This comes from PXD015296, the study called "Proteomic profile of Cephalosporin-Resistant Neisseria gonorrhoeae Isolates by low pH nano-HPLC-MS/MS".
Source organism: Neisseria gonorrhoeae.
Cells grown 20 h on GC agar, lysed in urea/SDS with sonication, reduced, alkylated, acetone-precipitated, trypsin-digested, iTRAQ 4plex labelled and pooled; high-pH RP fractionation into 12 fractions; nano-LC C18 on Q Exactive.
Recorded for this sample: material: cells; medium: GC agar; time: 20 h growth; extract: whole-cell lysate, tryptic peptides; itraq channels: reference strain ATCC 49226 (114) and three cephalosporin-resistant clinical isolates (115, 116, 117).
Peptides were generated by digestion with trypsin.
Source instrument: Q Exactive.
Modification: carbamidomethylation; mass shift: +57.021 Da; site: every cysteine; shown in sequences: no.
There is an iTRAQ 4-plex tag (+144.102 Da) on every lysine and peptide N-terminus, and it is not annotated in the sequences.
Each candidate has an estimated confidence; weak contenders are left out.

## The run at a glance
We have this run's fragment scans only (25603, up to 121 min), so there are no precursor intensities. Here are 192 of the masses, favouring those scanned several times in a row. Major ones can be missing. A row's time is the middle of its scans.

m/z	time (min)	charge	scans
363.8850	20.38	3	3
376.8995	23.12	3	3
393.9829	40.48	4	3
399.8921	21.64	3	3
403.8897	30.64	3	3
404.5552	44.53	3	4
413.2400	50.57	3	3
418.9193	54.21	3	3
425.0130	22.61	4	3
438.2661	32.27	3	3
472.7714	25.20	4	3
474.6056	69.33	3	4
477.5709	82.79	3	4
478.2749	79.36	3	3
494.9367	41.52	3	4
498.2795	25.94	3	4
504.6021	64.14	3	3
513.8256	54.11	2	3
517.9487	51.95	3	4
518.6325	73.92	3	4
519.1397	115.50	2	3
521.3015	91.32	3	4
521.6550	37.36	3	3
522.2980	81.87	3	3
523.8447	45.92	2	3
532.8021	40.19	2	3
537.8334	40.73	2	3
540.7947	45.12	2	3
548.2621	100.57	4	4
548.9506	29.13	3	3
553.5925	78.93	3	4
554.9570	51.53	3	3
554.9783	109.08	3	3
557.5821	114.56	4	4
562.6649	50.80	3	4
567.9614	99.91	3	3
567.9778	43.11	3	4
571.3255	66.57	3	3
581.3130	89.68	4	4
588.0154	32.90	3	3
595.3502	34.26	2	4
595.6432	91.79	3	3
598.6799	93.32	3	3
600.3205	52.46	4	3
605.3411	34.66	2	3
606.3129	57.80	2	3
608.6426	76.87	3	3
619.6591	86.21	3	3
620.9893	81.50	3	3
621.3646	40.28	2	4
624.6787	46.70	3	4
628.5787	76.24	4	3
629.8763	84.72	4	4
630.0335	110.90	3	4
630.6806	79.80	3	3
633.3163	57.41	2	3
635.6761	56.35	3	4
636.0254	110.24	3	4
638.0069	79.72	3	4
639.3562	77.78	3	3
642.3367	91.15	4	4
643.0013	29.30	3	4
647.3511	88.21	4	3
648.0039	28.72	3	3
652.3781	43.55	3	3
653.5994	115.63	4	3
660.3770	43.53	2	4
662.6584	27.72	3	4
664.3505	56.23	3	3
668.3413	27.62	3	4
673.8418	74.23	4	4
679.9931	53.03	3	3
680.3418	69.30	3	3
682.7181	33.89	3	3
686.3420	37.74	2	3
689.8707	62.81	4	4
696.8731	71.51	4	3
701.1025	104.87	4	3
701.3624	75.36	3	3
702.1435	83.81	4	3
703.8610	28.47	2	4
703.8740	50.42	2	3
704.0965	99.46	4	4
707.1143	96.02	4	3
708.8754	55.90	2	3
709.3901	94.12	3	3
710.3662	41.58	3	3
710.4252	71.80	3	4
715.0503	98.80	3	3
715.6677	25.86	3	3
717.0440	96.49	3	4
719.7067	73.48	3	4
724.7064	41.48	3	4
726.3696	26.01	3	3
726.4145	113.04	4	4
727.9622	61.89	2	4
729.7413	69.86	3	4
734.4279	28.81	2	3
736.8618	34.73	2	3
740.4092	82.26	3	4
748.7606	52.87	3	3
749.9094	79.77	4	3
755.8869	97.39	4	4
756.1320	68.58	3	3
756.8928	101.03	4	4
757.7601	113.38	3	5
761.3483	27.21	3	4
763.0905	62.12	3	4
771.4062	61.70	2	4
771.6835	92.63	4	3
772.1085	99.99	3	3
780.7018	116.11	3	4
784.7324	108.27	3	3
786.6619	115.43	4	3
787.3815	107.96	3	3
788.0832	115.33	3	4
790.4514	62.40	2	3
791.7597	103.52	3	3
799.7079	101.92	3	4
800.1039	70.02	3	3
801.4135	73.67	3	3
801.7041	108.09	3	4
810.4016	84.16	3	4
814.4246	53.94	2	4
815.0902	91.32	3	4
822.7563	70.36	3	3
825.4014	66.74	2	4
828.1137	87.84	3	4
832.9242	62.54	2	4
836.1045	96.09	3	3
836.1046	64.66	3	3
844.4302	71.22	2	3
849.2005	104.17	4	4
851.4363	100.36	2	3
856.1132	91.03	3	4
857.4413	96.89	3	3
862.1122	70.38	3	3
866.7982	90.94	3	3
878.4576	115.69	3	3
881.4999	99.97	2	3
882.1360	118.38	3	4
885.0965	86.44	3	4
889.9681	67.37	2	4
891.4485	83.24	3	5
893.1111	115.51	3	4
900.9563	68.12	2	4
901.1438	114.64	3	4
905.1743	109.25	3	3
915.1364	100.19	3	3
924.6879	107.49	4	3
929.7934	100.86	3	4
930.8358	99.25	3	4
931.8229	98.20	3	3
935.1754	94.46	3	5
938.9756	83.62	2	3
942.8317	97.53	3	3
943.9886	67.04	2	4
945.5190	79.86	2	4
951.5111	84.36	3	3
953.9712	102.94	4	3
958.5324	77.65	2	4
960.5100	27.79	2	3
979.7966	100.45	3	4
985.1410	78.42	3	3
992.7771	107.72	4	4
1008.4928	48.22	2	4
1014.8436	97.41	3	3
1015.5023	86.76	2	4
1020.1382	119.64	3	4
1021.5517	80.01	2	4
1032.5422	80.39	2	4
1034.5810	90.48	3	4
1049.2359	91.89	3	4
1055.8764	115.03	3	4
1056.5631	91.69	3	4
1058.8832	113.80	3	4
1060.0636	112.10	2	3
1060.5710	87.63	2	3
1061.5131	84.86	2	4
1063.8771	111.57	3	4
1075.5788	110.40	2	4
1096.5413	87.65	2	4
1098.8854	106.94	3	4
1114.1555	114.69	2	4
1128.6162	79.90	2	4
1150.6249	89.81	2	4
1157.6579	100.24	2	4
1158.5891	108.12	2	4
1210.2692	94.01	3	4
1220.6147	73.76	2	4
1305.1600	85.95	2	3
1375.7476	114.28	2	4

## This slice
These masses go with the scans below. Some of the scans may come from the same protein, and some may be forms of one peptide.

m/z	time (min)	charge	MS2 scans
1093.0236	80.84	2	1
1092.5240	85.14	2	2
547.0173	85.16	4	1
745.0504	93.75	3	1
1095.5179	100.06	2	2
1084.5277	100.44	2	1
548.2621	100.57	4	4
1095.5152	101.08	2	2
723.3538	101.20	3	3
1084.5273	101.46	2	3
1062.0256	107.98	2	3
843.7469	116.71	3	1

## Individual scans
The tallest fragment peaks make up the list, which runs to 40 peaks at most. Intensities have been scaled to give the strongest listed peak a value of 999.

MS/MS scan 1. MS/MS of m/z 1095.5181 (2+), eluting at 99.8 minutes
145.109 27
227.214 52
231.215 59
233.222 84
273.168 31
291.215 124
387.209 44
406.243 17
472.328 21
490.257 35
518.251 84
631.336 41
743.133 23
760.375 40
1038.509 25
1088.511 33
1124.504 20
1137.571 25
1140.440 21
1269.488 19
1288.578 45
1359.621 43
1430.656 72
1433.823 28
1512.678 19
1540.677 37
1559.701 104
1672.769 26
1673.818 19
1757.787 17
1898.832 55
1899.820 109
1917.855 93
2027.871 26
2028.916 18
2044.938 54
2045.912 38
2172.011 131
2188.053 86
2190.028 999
Possible sequences:
#1 QNMIEAAAEASEELMDK with a sodium ion in place of a proton (+21.982 Da); the site is not settled (confidence 0.90)
Assigned peaks: 145.109 tag ion, 273.168 b1, 291.215 y1, 387.209 b2, 406.243 y2, 490.257 a3, 518.251 b3, 631.336 b4, 760.375 b5, 1088.511 y8, 1288.578 y10, 1359.621 y11, 1430.656 y12, 1512.678 a13, 1540.677 b13, 1559.701 y13, 1672.769 y14, 1899.820 b16, 1917.855 y16, 2190.028 precursor

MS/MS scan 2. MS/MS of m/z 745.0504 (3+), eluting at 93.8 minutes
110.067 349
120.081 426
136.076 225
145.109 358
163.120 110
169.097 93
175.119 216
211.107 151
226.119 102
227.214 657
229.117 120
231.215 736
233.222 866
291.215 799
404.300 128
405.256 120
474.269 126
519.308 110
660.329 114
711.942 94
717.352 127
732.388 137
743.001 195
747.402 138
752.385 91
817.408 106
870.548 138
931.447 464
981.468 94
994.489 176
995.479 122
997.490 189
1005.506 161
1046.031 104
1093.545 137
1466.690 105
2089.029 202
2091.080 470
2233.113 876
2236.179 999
Possible sequences:
#1 FNIIDTPGHVDFTVEVER as its M+1 isotope (confidence 0.70)
Assigned peaks: 120.081 immonium F, 145.109 tag ion, 175.119 y1, 519.308 b3, 732.388 y6, 747.402 b5, 994.489 y8, 1093.545 y9

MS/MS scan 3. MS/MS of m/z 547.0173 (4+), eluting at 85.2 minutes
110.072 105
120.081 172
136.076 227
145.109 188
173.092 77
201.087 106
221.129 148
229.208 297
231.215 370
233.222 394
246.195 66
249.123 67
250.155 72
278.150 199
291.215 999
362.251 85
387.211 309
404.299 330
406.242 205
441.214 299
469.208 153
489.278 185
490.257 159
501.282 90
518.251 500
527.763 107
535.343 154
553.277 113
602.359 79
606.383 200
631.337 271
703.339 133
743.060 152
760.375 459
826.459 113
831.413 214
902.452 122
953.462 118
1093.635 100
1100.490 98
Possible sequences:
#1 QNMIEAAAEASEELM[Oxidation]DK as its M+1 isotope (confidence 0.99)
Assigned peaks: 145.109 tag ion, 173.092 int. EA-CO, 201.087 int. EA, 291.215 y1, 387.211 b2, 406.242 y2, 489.278 y3-CH4SO, 490.257 a3, 518.251 b3, 553.277 y3, 602.359 y4-CH4SO, 631.337 b4, 760.375 b5, 831.413 b6, 902.452 b7

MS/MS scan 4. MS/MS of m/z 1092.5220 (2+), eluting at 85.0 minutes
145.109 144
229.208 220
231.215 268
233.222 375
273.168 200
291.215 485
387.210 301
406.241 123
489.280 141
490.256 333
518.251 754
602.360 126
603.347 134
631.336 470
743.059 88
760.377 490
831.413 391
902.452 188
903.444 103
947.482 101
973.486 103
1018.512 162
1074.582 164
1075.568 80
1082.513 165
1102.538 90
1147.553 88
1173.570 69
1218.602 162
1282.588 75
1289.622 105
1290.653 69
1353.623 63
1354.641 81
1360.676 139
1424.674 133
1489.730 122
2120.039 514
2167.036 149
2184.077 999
Against scan 1, the neutral mass is about 5.99 Da lighter. Shared peaks include that scan's b1, b2, b3, b4, b5, y1 and y2. Shifted by that mass: scan 1's y8 to 1082.513, y10 to 1282.588, y11 to 1353.623, y12 to 1424.674.
Possible sequences:
#1 QNMIEAAAEASEELM[Oxidation]DK (confidence 0.99)
Assigned peaks: 145.109 tag ion, 273.168 b1, 291.215 y1, 387.210 b2, 406.241 y2, 489.280 y3-CH4SO, 490.256 a3, 518.251 b3, 602.360 y4-CH4SO, 631.336 b4, 760.377 b5, 831.413 b6, 902.452 b7, 947.482 y7-CH4SO, 973.486 b8, 1018.512 y8-CH4SO, 1082.513 y8, 1102.538 b9, 1147.553 y9-CH4SO, 1173.570 b10, 1218.602 y10-CH4SO, 1282.588 y10, 1353.623 y11, 1360.676 y12-CH4SO, 1424.674 y12

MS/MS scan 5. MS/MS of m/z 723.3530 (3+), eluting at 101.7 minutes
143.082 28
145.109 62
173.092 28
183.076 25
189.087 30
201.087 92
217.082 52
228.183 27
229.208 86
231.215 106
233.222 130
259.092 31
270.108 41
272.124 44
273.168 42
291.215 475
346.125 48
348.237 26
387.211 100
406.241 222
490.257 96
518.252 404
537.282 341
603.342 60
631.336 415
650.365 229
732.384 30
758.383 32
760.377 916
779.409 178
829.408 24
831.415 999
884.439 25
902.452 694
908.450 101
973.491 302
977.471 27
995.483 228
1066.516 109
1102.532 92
Compared with scan 4, the neutral mass is about 15.99 Da lighter. Recurring here: scan 4's b4, b5, b6, b7, b8, b9, y1 and y2. Shifted by that mass: that scan's y8 to 1066.516.
Possible sequences:
#1 QNMIEAAAEASEELMDK (confidence 0.99)
Assigned peaks: 143.082 int. AA, 145.109 tag ion, 173.092 int. EA-CO, 183.076 int. EA-H2O, 189.087 int. SE-CO, 201.087 int. EA, 217.082 int. SE, 259.092 int. EE, 272.124 int. EAA, 273.168 b1, 291.215 y1, 346.125 int. SEE, 387.211 b2, 406.241 y2, 490.257 a3, 518.252 b3, 537.282 y3, 603.342 a4, 631.336 b4, 650.365 y4, 732.384 a5, 760.377 b5, 779.409 y5, 831.415 b6, 884.439 b7-H2O, 902.452 b7, 908.450 y6, 973.491 b8, 977.471 y7-H2O, 995.483 y7, 1066.516 y8, 1102.532 b9

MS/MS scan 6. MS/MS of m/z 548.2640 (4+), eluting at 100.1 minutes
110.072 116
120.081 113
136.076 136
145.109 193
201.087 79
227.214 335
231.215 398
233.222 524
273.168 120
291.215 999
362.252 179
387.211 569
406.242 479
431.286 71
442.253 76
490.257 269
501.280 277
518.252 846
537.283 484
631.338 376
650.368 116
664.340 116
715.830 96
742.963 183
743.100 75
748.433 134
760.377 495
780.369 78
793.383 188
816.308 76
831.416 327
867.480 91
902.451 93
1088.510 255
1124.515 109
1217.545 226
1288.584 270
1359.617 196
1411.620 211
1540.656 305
The same neutral mass as scan 1, in a different charge state and at about the same time. The peaks in common include scan 1's b4, b5, b13, y1, y2, y8, y10 and y11.
Possible sequences:
#1 QNMIEAAAEASEELMDK + a sodium ion in place of a proton (+21.982 Da) (site open) (confidence 0.90)
Assigned peaks: 145.109 tag ion, 201.087 int. EA, 273.168 b1, 291.215 y1, 387.211 b2, 406.242 y2, 490.257 a3, 518.252 b3, 537.283 y3, 631.338 b4, 650.368 y4, 715.830 y12 2+, 760.377 b5, 831.416 b6, 902.451 b7, 1088.510 y8, 1217.545 y9, 1288.584 y10, 1359.617 y11, 1411.620 b12, 1540.656 b13

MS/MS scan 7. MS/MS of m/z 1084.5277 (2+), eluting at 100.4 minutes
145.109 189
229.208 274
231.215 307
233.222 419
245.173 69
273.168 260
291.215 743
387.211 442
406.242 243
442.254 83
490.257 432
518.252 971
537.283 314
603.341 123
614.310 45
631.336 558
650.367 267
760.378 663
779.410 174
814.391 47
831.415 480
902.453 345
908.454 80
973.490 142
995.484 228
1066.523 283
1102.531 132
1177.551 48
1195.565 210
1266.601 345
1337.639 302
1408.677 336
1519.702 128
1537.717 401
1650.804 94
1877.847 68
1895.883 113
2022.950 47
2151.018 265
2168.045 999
Same neutral mass as scan 5, at another charge. Recurring here: scan 5's y1, y2, y3, y4, y5, y6, y7 and y8.
Possible sequences:
#1 QNMIEAAAEASEELMDK (confidence 0.99)
Assigned peaks: 145.109 tag ion, 245.173 a1, 273.168 b1, 291.215 y1, 387.211 b2, 406.242 y2, 490.257 a3, 518.252 b3, 537.283 y3, 603.341 a4, 614.310 b4-NH3, 631.336 b4, 650.367 y4, 760.378 b5, 779.410 y5, 814.391 b6-NH3, 831.415 b6, 902.453 b7, 908.454 y6, 973.490 b8, 995.484 y7, 1066.523 y8, 1102.531 b9, 1177.551 y9-H2O, 1195.565 y9, 1266.601 y10, 1337.639 y11, 1408.677 y12, 1519.702 y13-H2O, 1537.717 y13, 1650.804 y14, 1877.847 b16, 1895.883 y16, 2168.045 precursor

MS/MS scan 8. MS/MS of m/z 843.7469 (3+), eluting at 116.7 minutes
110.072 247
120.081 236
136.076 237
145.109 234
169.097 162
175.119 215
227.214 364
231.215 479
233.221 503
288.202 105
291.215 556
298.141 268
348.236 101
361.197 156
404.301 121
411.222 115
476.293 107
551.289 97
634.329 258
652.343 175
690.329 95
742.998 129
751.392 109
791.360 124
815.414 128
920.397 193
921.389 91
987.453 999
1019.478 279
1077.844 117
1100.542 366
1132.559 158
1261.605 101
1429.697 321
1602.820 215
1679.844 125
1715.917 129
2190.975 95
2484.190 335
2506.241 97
Possible sequences:
#1 GTTFTYGDIPAELVETAEEWR (confidence 0.99)
Assigned peaks: 120.081 immonium F, 136.076 immonium Y, 145.109 tag ion, 169.097 int. PA, 175.119 y1, 298.141 int. PAE, 361.197 y2, 411.222 int. IPAE, 551.289 b4, 634.329 b5-H2O, 652.343 b5, 690.329 y5, 791.360 y6, 815.414 b6, 920.397 y7, 987.453 b8, 1019.478 y8, 1100.542 b9, 1132.559 y9, 1261.605 y10, 1429.697 y12

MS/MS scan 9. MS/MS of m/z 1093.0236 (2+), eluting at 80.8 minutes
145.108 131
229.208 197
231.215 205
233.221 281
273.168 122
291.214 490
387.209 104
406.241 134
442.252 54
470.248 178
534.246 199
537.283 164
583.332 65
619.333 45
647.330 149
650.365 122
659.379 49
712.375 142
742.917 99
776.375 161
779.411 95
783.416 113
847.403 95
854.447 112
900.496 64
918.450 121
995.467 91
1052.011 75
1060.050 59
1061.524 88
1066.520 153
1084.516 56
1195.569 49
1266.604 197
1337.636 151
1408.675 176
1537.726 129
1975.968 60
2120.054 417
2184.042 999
Possible sequences:
#1 QNM[Oxidation]IEAAAEASEELMDK as its M+1 isotope (confidence 0.99)
Assigned peaks: 145.108 tag ion, 273.168 b1, 291.214 y1, 387.209 b2, 406.241 y2, 470.248 b3-CH4SO, 534.246 b3, 537.283 y3, 583.332 b4-CH4SO, 619.333 a4, 647.330 b4, 650.365 y4, 712.375 b5-CH4SO, 776.375 b5, 779.411 y5, 783.416 b6-CH4SO, 847.403 b6, 854.447 b7-CH4SO, 918.450 b7, 1066.520 y8, 1195.569 y9, 1266.604 y10, 1337.636 y11, 1408.675 y12, 1537.726 y13, 2184.042 precursor

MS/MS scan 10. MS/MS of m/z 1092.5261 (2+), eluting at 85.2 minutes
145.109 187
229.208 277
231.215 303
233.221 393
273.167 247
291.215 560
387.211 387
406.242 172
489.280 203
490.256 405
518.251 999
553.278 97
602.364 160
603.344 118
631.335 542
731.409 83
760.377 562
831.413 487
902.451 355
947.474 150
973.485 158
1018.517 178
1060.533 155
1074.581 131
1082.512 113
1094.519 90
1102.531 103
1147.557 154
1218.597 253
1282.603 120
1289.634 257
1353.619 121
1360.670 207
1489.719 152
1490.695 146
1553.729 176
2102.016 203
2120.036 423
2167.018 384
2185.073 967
Same precursor as scan 4 and at about the same time. Shared peaks include that scan's b6, b7, b8, b9, y1, y2, y8 and y10.
Possible sequences:
#1 QNMIEAAAEASEELM[Oxidation]DK (confidence 0.99)
Assigned peaks: 145.109 tag ion, 273.167 b1, 291.215 y1, 387.211 b2, 406.242 y2, 489.280 y3-CH4SO, 490.256 a3, 518.251 b3, 553.278 y3, 602.364 y4-CH4SO, 603.344 a4, 631.335 b4, 731.409 y5-CH4SO, 760.377 b5, 831.413 b6, 902.451 b7, 947.474 y7-CH4SO, 973.485 b8, 1018.517 y8-CH4SO, 1082.512 y8, 1102.531 b9, 1147.557 y9-CH4SO, 1218.597 y10-CH4SO, 1282.603 y10, 1289.634 y11-CH4SO, 1360.670 y12-CH4SO, 1489.719 y13-CH4SO

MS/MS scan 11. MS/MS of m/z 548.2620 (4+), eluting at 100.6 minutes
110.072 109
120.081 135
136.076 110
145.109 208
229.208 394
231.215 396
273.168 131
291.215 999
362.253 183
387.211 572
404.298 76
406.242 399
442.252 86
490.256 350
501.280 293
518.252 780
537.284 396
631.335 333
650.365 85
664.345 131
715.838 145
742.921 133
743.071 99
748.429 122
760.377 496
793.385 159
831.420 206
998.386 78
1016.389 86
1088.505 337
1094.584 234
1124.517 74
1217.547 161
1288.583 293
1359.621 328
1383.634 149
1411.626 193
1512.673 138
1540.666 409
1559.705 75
Same neutral mass as scan 1, in a different charge state. A modification may sit on another residue here, which would move the fragments between the two sites. The peaks in common include that scan's b4, b5, b13, y1, y2, y10, y11 and y13.
Possible sequences:
#1 QNMIEAAAEASEELMDK with a sodium ion in place of a proton (+21.982 Da) (unlocalised) (confidence 0.90)
Assigned peaks: 145.109 tag ion, 273.168 b1, 291.215 y1, 387.211 b2, 406.242 y2, 490.256 a3, 518.252 b3, 537.284 y3, 631.335 b4, 650.365 y4, 715.838 y12 2+, 760.377 b5, 831.420 b6, 1124.517 b9, 1217.547 y9, 1288.583 y10, 1359.621 y11, 1383.634 a12, 1411.626 b12, 1512.673 a13, 1540.666 b13, 1559.705 y13

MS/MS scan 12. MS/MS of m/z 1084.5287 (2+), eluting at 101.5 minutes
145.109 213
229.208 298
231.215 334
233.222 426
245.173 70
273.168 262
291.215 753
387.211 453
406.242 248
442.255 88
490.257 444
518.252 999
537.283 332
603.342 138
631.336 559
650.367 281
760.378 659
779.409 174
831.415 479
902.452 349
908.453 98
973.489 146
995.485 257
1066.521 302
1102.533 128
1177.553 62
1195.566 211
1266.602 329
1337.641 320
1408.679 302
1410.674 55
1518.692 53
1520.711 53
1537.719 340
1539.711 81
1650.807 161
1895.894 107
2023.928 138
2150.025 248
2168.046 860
Same precursor as scan 7. Recurring here: scan 7's y8, y9, y10, y11, y12, y13, y14 and y16.
Possible sequences:
#1 QNMIEAAAEASEELMDK (confidence 0.99)
Assigned peaks: 145.109 tag ion, 245.173 a1, 273.168 b1, 291.215 y1, 387.211 b2, 406.242 y2, 490.257 a3, 518.252 b3, 537.283 y3, 603.342 a4, 631.336 b4, 650.367 y4, 760.378 b5, 779.409 y5, 831.415 b6, 902.452 b7, 908.453 y6, 973.489 b8, 995.485 y7, 1066.521 y8, 1102.533 b9, 1177.553 y9-H2O, 1195.566 y9, 1266.602 y10, 1337.641 y11, 1408.679 y12, 1518.692 b13, 1537.719 y13, 1650.807 y14, 1895.894 y16, 2168.046 precursor

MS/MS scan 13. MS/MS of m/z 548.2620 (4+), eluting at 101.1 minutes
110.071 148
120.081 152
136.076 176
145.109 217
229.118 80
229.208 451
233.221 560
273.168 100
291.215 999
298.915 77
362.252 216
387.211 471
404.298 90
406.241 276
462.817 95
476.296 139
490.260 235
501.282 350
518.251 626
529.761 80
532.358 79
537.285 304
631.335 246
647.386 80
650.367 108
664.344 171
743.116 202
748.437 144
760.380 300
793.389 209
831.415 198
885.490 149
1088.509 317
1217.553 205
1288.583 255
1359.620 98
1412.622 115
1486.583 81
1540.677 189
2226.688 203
The same precursor as scan 11. A modification may sit on another residue here, which would move the fragments between the two sites. Shared peaks include scan 11's b13, y1, y2, y3, y4, y9, y10 and y11.
Possible sequences:
#1 QNMIEAAAEASEELMDK and a sodium ion in place of a proton (+21.982 Da), position not fixed by the fragments (confidence 0.90)
Assigned peaks: 145.109 tag ion, 273.168 b1, 291.215 y1, 387.211 b2, 406.241 y2, 490.260 a3, 518.251 b3, 537.285 y3, 631.335 b4, 650.367 y4, 760.380 b5, 831.415 b6, 1088.509 y8, 1217.553 y9, 1288.583 y10, 1359.620 y11, 1540.677 b13

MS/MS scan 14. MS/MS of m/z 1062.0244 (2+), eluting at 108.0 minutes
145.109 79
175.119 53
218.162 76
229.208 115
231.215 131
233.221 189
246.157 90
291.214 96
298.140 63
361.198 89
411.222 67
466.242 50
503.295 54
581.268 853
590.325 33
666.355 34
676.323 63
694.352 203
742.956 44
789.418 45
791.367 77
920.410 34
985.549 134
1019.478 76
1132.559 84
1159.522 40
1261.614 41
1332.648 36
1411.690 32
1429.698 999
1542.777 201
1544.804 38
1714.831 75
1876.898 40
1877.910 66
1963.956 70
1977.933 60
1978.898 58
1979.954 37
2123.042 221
Compared with scan 8, this peptide measures about 406.18 Da lighter. Recurring here: scan 8's y1, y2, y6, y7, y8, y9, y10 and y12. Shifted by that mass: that scan's b5 to 246.157 (b1 here), b8 to 581.268 (b4 here), b9 to 694.352 (b5 here).
Possible sequences:
#1 TYGDIPAELVETAEEWR (confidence 0.99)
Assigned peaks: 145.109 tag ion, 175.119 y1, 218.162 a1, 246.157 b1, 298.140 int. PAE, 361.198 y2, 411.222 int. IPAE, 466.242 b3, 581.268 b4, 666.355 a5, 694.352 b5, 791.367 y6, 920.410 y7, 1019.478 y8, 1132.559 y9, 1261.614 y10, 1332.648 y11, 1411.690 y12-H2O, 1429.698 y12, 1542.777 y13, 1714.831 y15, 2123.042 precursor

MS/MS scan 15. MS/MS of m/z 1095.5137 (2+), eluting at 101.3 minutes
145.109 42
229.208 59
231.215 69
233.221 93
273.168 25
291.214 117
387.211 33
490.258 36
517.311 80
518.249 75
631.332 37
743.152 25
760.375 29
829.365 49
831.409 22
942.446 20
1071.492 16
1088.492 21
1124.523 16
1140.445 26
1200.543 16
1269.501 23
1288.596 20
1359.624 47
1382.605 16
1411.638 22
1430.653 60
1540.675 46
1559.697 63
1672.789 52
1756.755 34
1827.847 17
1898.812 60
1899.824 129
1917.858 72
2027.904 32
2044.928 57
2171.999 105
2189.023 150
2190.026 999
The same neutral mass as scan 11, at another charge. A modification may sit on another residue here, which would move the fragments between the two sites. The peaks in common include that scan's b4, b5, b6, b13, y1, y10, y11 and y13.
Possible sequences:
#1 QNMIEAAAEASEELMDK, carrying a sodium ion in place of a proton (+21.982 Da) at an undetermined site (confidence 0.90)
Assigned peaks: 145.109 tag ion, 273.168 b1, 291.214 y1, 387.211 b2, 490.258 a3, 518.249 b3, 631.332 b4, 760.375 b5, 831.409 b6, 1071.492 y8-NH3, 1088.492 y8, 1200.543 y9-NH3, 1288.596 y10, 1359.624 y11, 1430.653 y12, 1540.675 b13, 1559.697 y13, 1672.789 y14, 1899.824 b16, 1917.858 y16, 2190.026 precursor

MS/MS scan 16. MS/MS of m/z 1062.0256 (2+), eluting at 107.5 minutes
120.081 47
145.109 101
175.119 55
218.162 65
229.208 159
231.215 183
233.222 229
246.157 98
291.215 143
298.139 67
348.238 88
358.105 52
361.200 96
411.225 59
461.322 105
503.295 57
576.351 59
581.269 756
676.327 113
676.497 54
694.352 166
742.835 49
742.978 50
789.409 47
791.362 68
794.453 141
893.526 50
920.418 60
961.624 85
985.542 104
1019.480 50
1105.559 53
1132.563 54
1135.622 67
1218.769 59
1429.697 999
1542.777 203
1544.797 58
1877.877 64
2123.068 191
Same precursor as scan 14. The peaks in common include that scan's y1, y2, y6, y7, y8, y9, y12 and y13.
Possible sequences:
#1 TYGDIPAELVETAEEWR (confidence 0.99)
Assigned peaks: 145.109 tag ion, 175.119 y1, 218.162 a1, 246.157 b1, 298.139 int. PAE, 361.200 y2, 411.225 int. IPAE, 581.269 b4, 694.352 b5, 791.362 y6, 920.418 y7, 1019.480 y8, 1132.563 y9, 1429.697 y12, 1542.777 y13, 1877.877 y16

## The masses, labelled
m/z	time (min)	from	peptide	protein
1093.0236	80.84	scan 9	QNM[Oxidation]IEAAAEASEELMDK as its M+1 isotope	fusA
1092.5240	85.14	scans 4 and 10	QNMIEAAAEASEELM[Oxidation]DK	fusA
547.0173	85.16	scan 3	QNMIEAAAEASEELM[Oxidation]DK as its M+1 isotope	fusA
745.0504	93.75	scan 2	FNIIDTPGHVDFTVEVER as its M+1 isotope (uncertain)	fusA, if the peptide is right
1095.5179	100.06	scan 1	QNMIEAAAEASEELMDK + a sodium ion in place of a proton (+21.982 Da) (site open)	fusA
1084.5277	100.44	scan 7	QNMIEAAAEASEELMDK	fusA
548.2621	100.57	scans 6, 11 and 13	QNMIEAAAEASEELMDK plus a sodium ion in place of a proton (+21.982 Da), site not determined	fusA
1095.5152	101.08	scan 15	QNMIEAAAEASEELMDK and a sodium ion in place of a proton (+21.982 Da), position not fixed by the fragments	fusA
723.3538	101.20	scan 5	QNMIEAAAEASEELMDK	fusA
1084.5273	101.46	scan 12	QNMIEAAAEASEELMDK	fusA
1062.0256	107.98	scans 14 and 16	TYGDIPAELVETAEEWR	fusA
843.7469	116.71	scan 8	GTTFTYGDIPAELVETAEEWR	fusA

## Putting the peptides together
- Scans 1, 3, 4, 5, 6, 7, 8, 9, 10, 11, 12, 13, 14, 15 and 16: 3 peptides of Elongation factor G (fusA, Q5F5S3). These scans cover residues 199-236 of its 701 residues. Scan 2 may belong here too.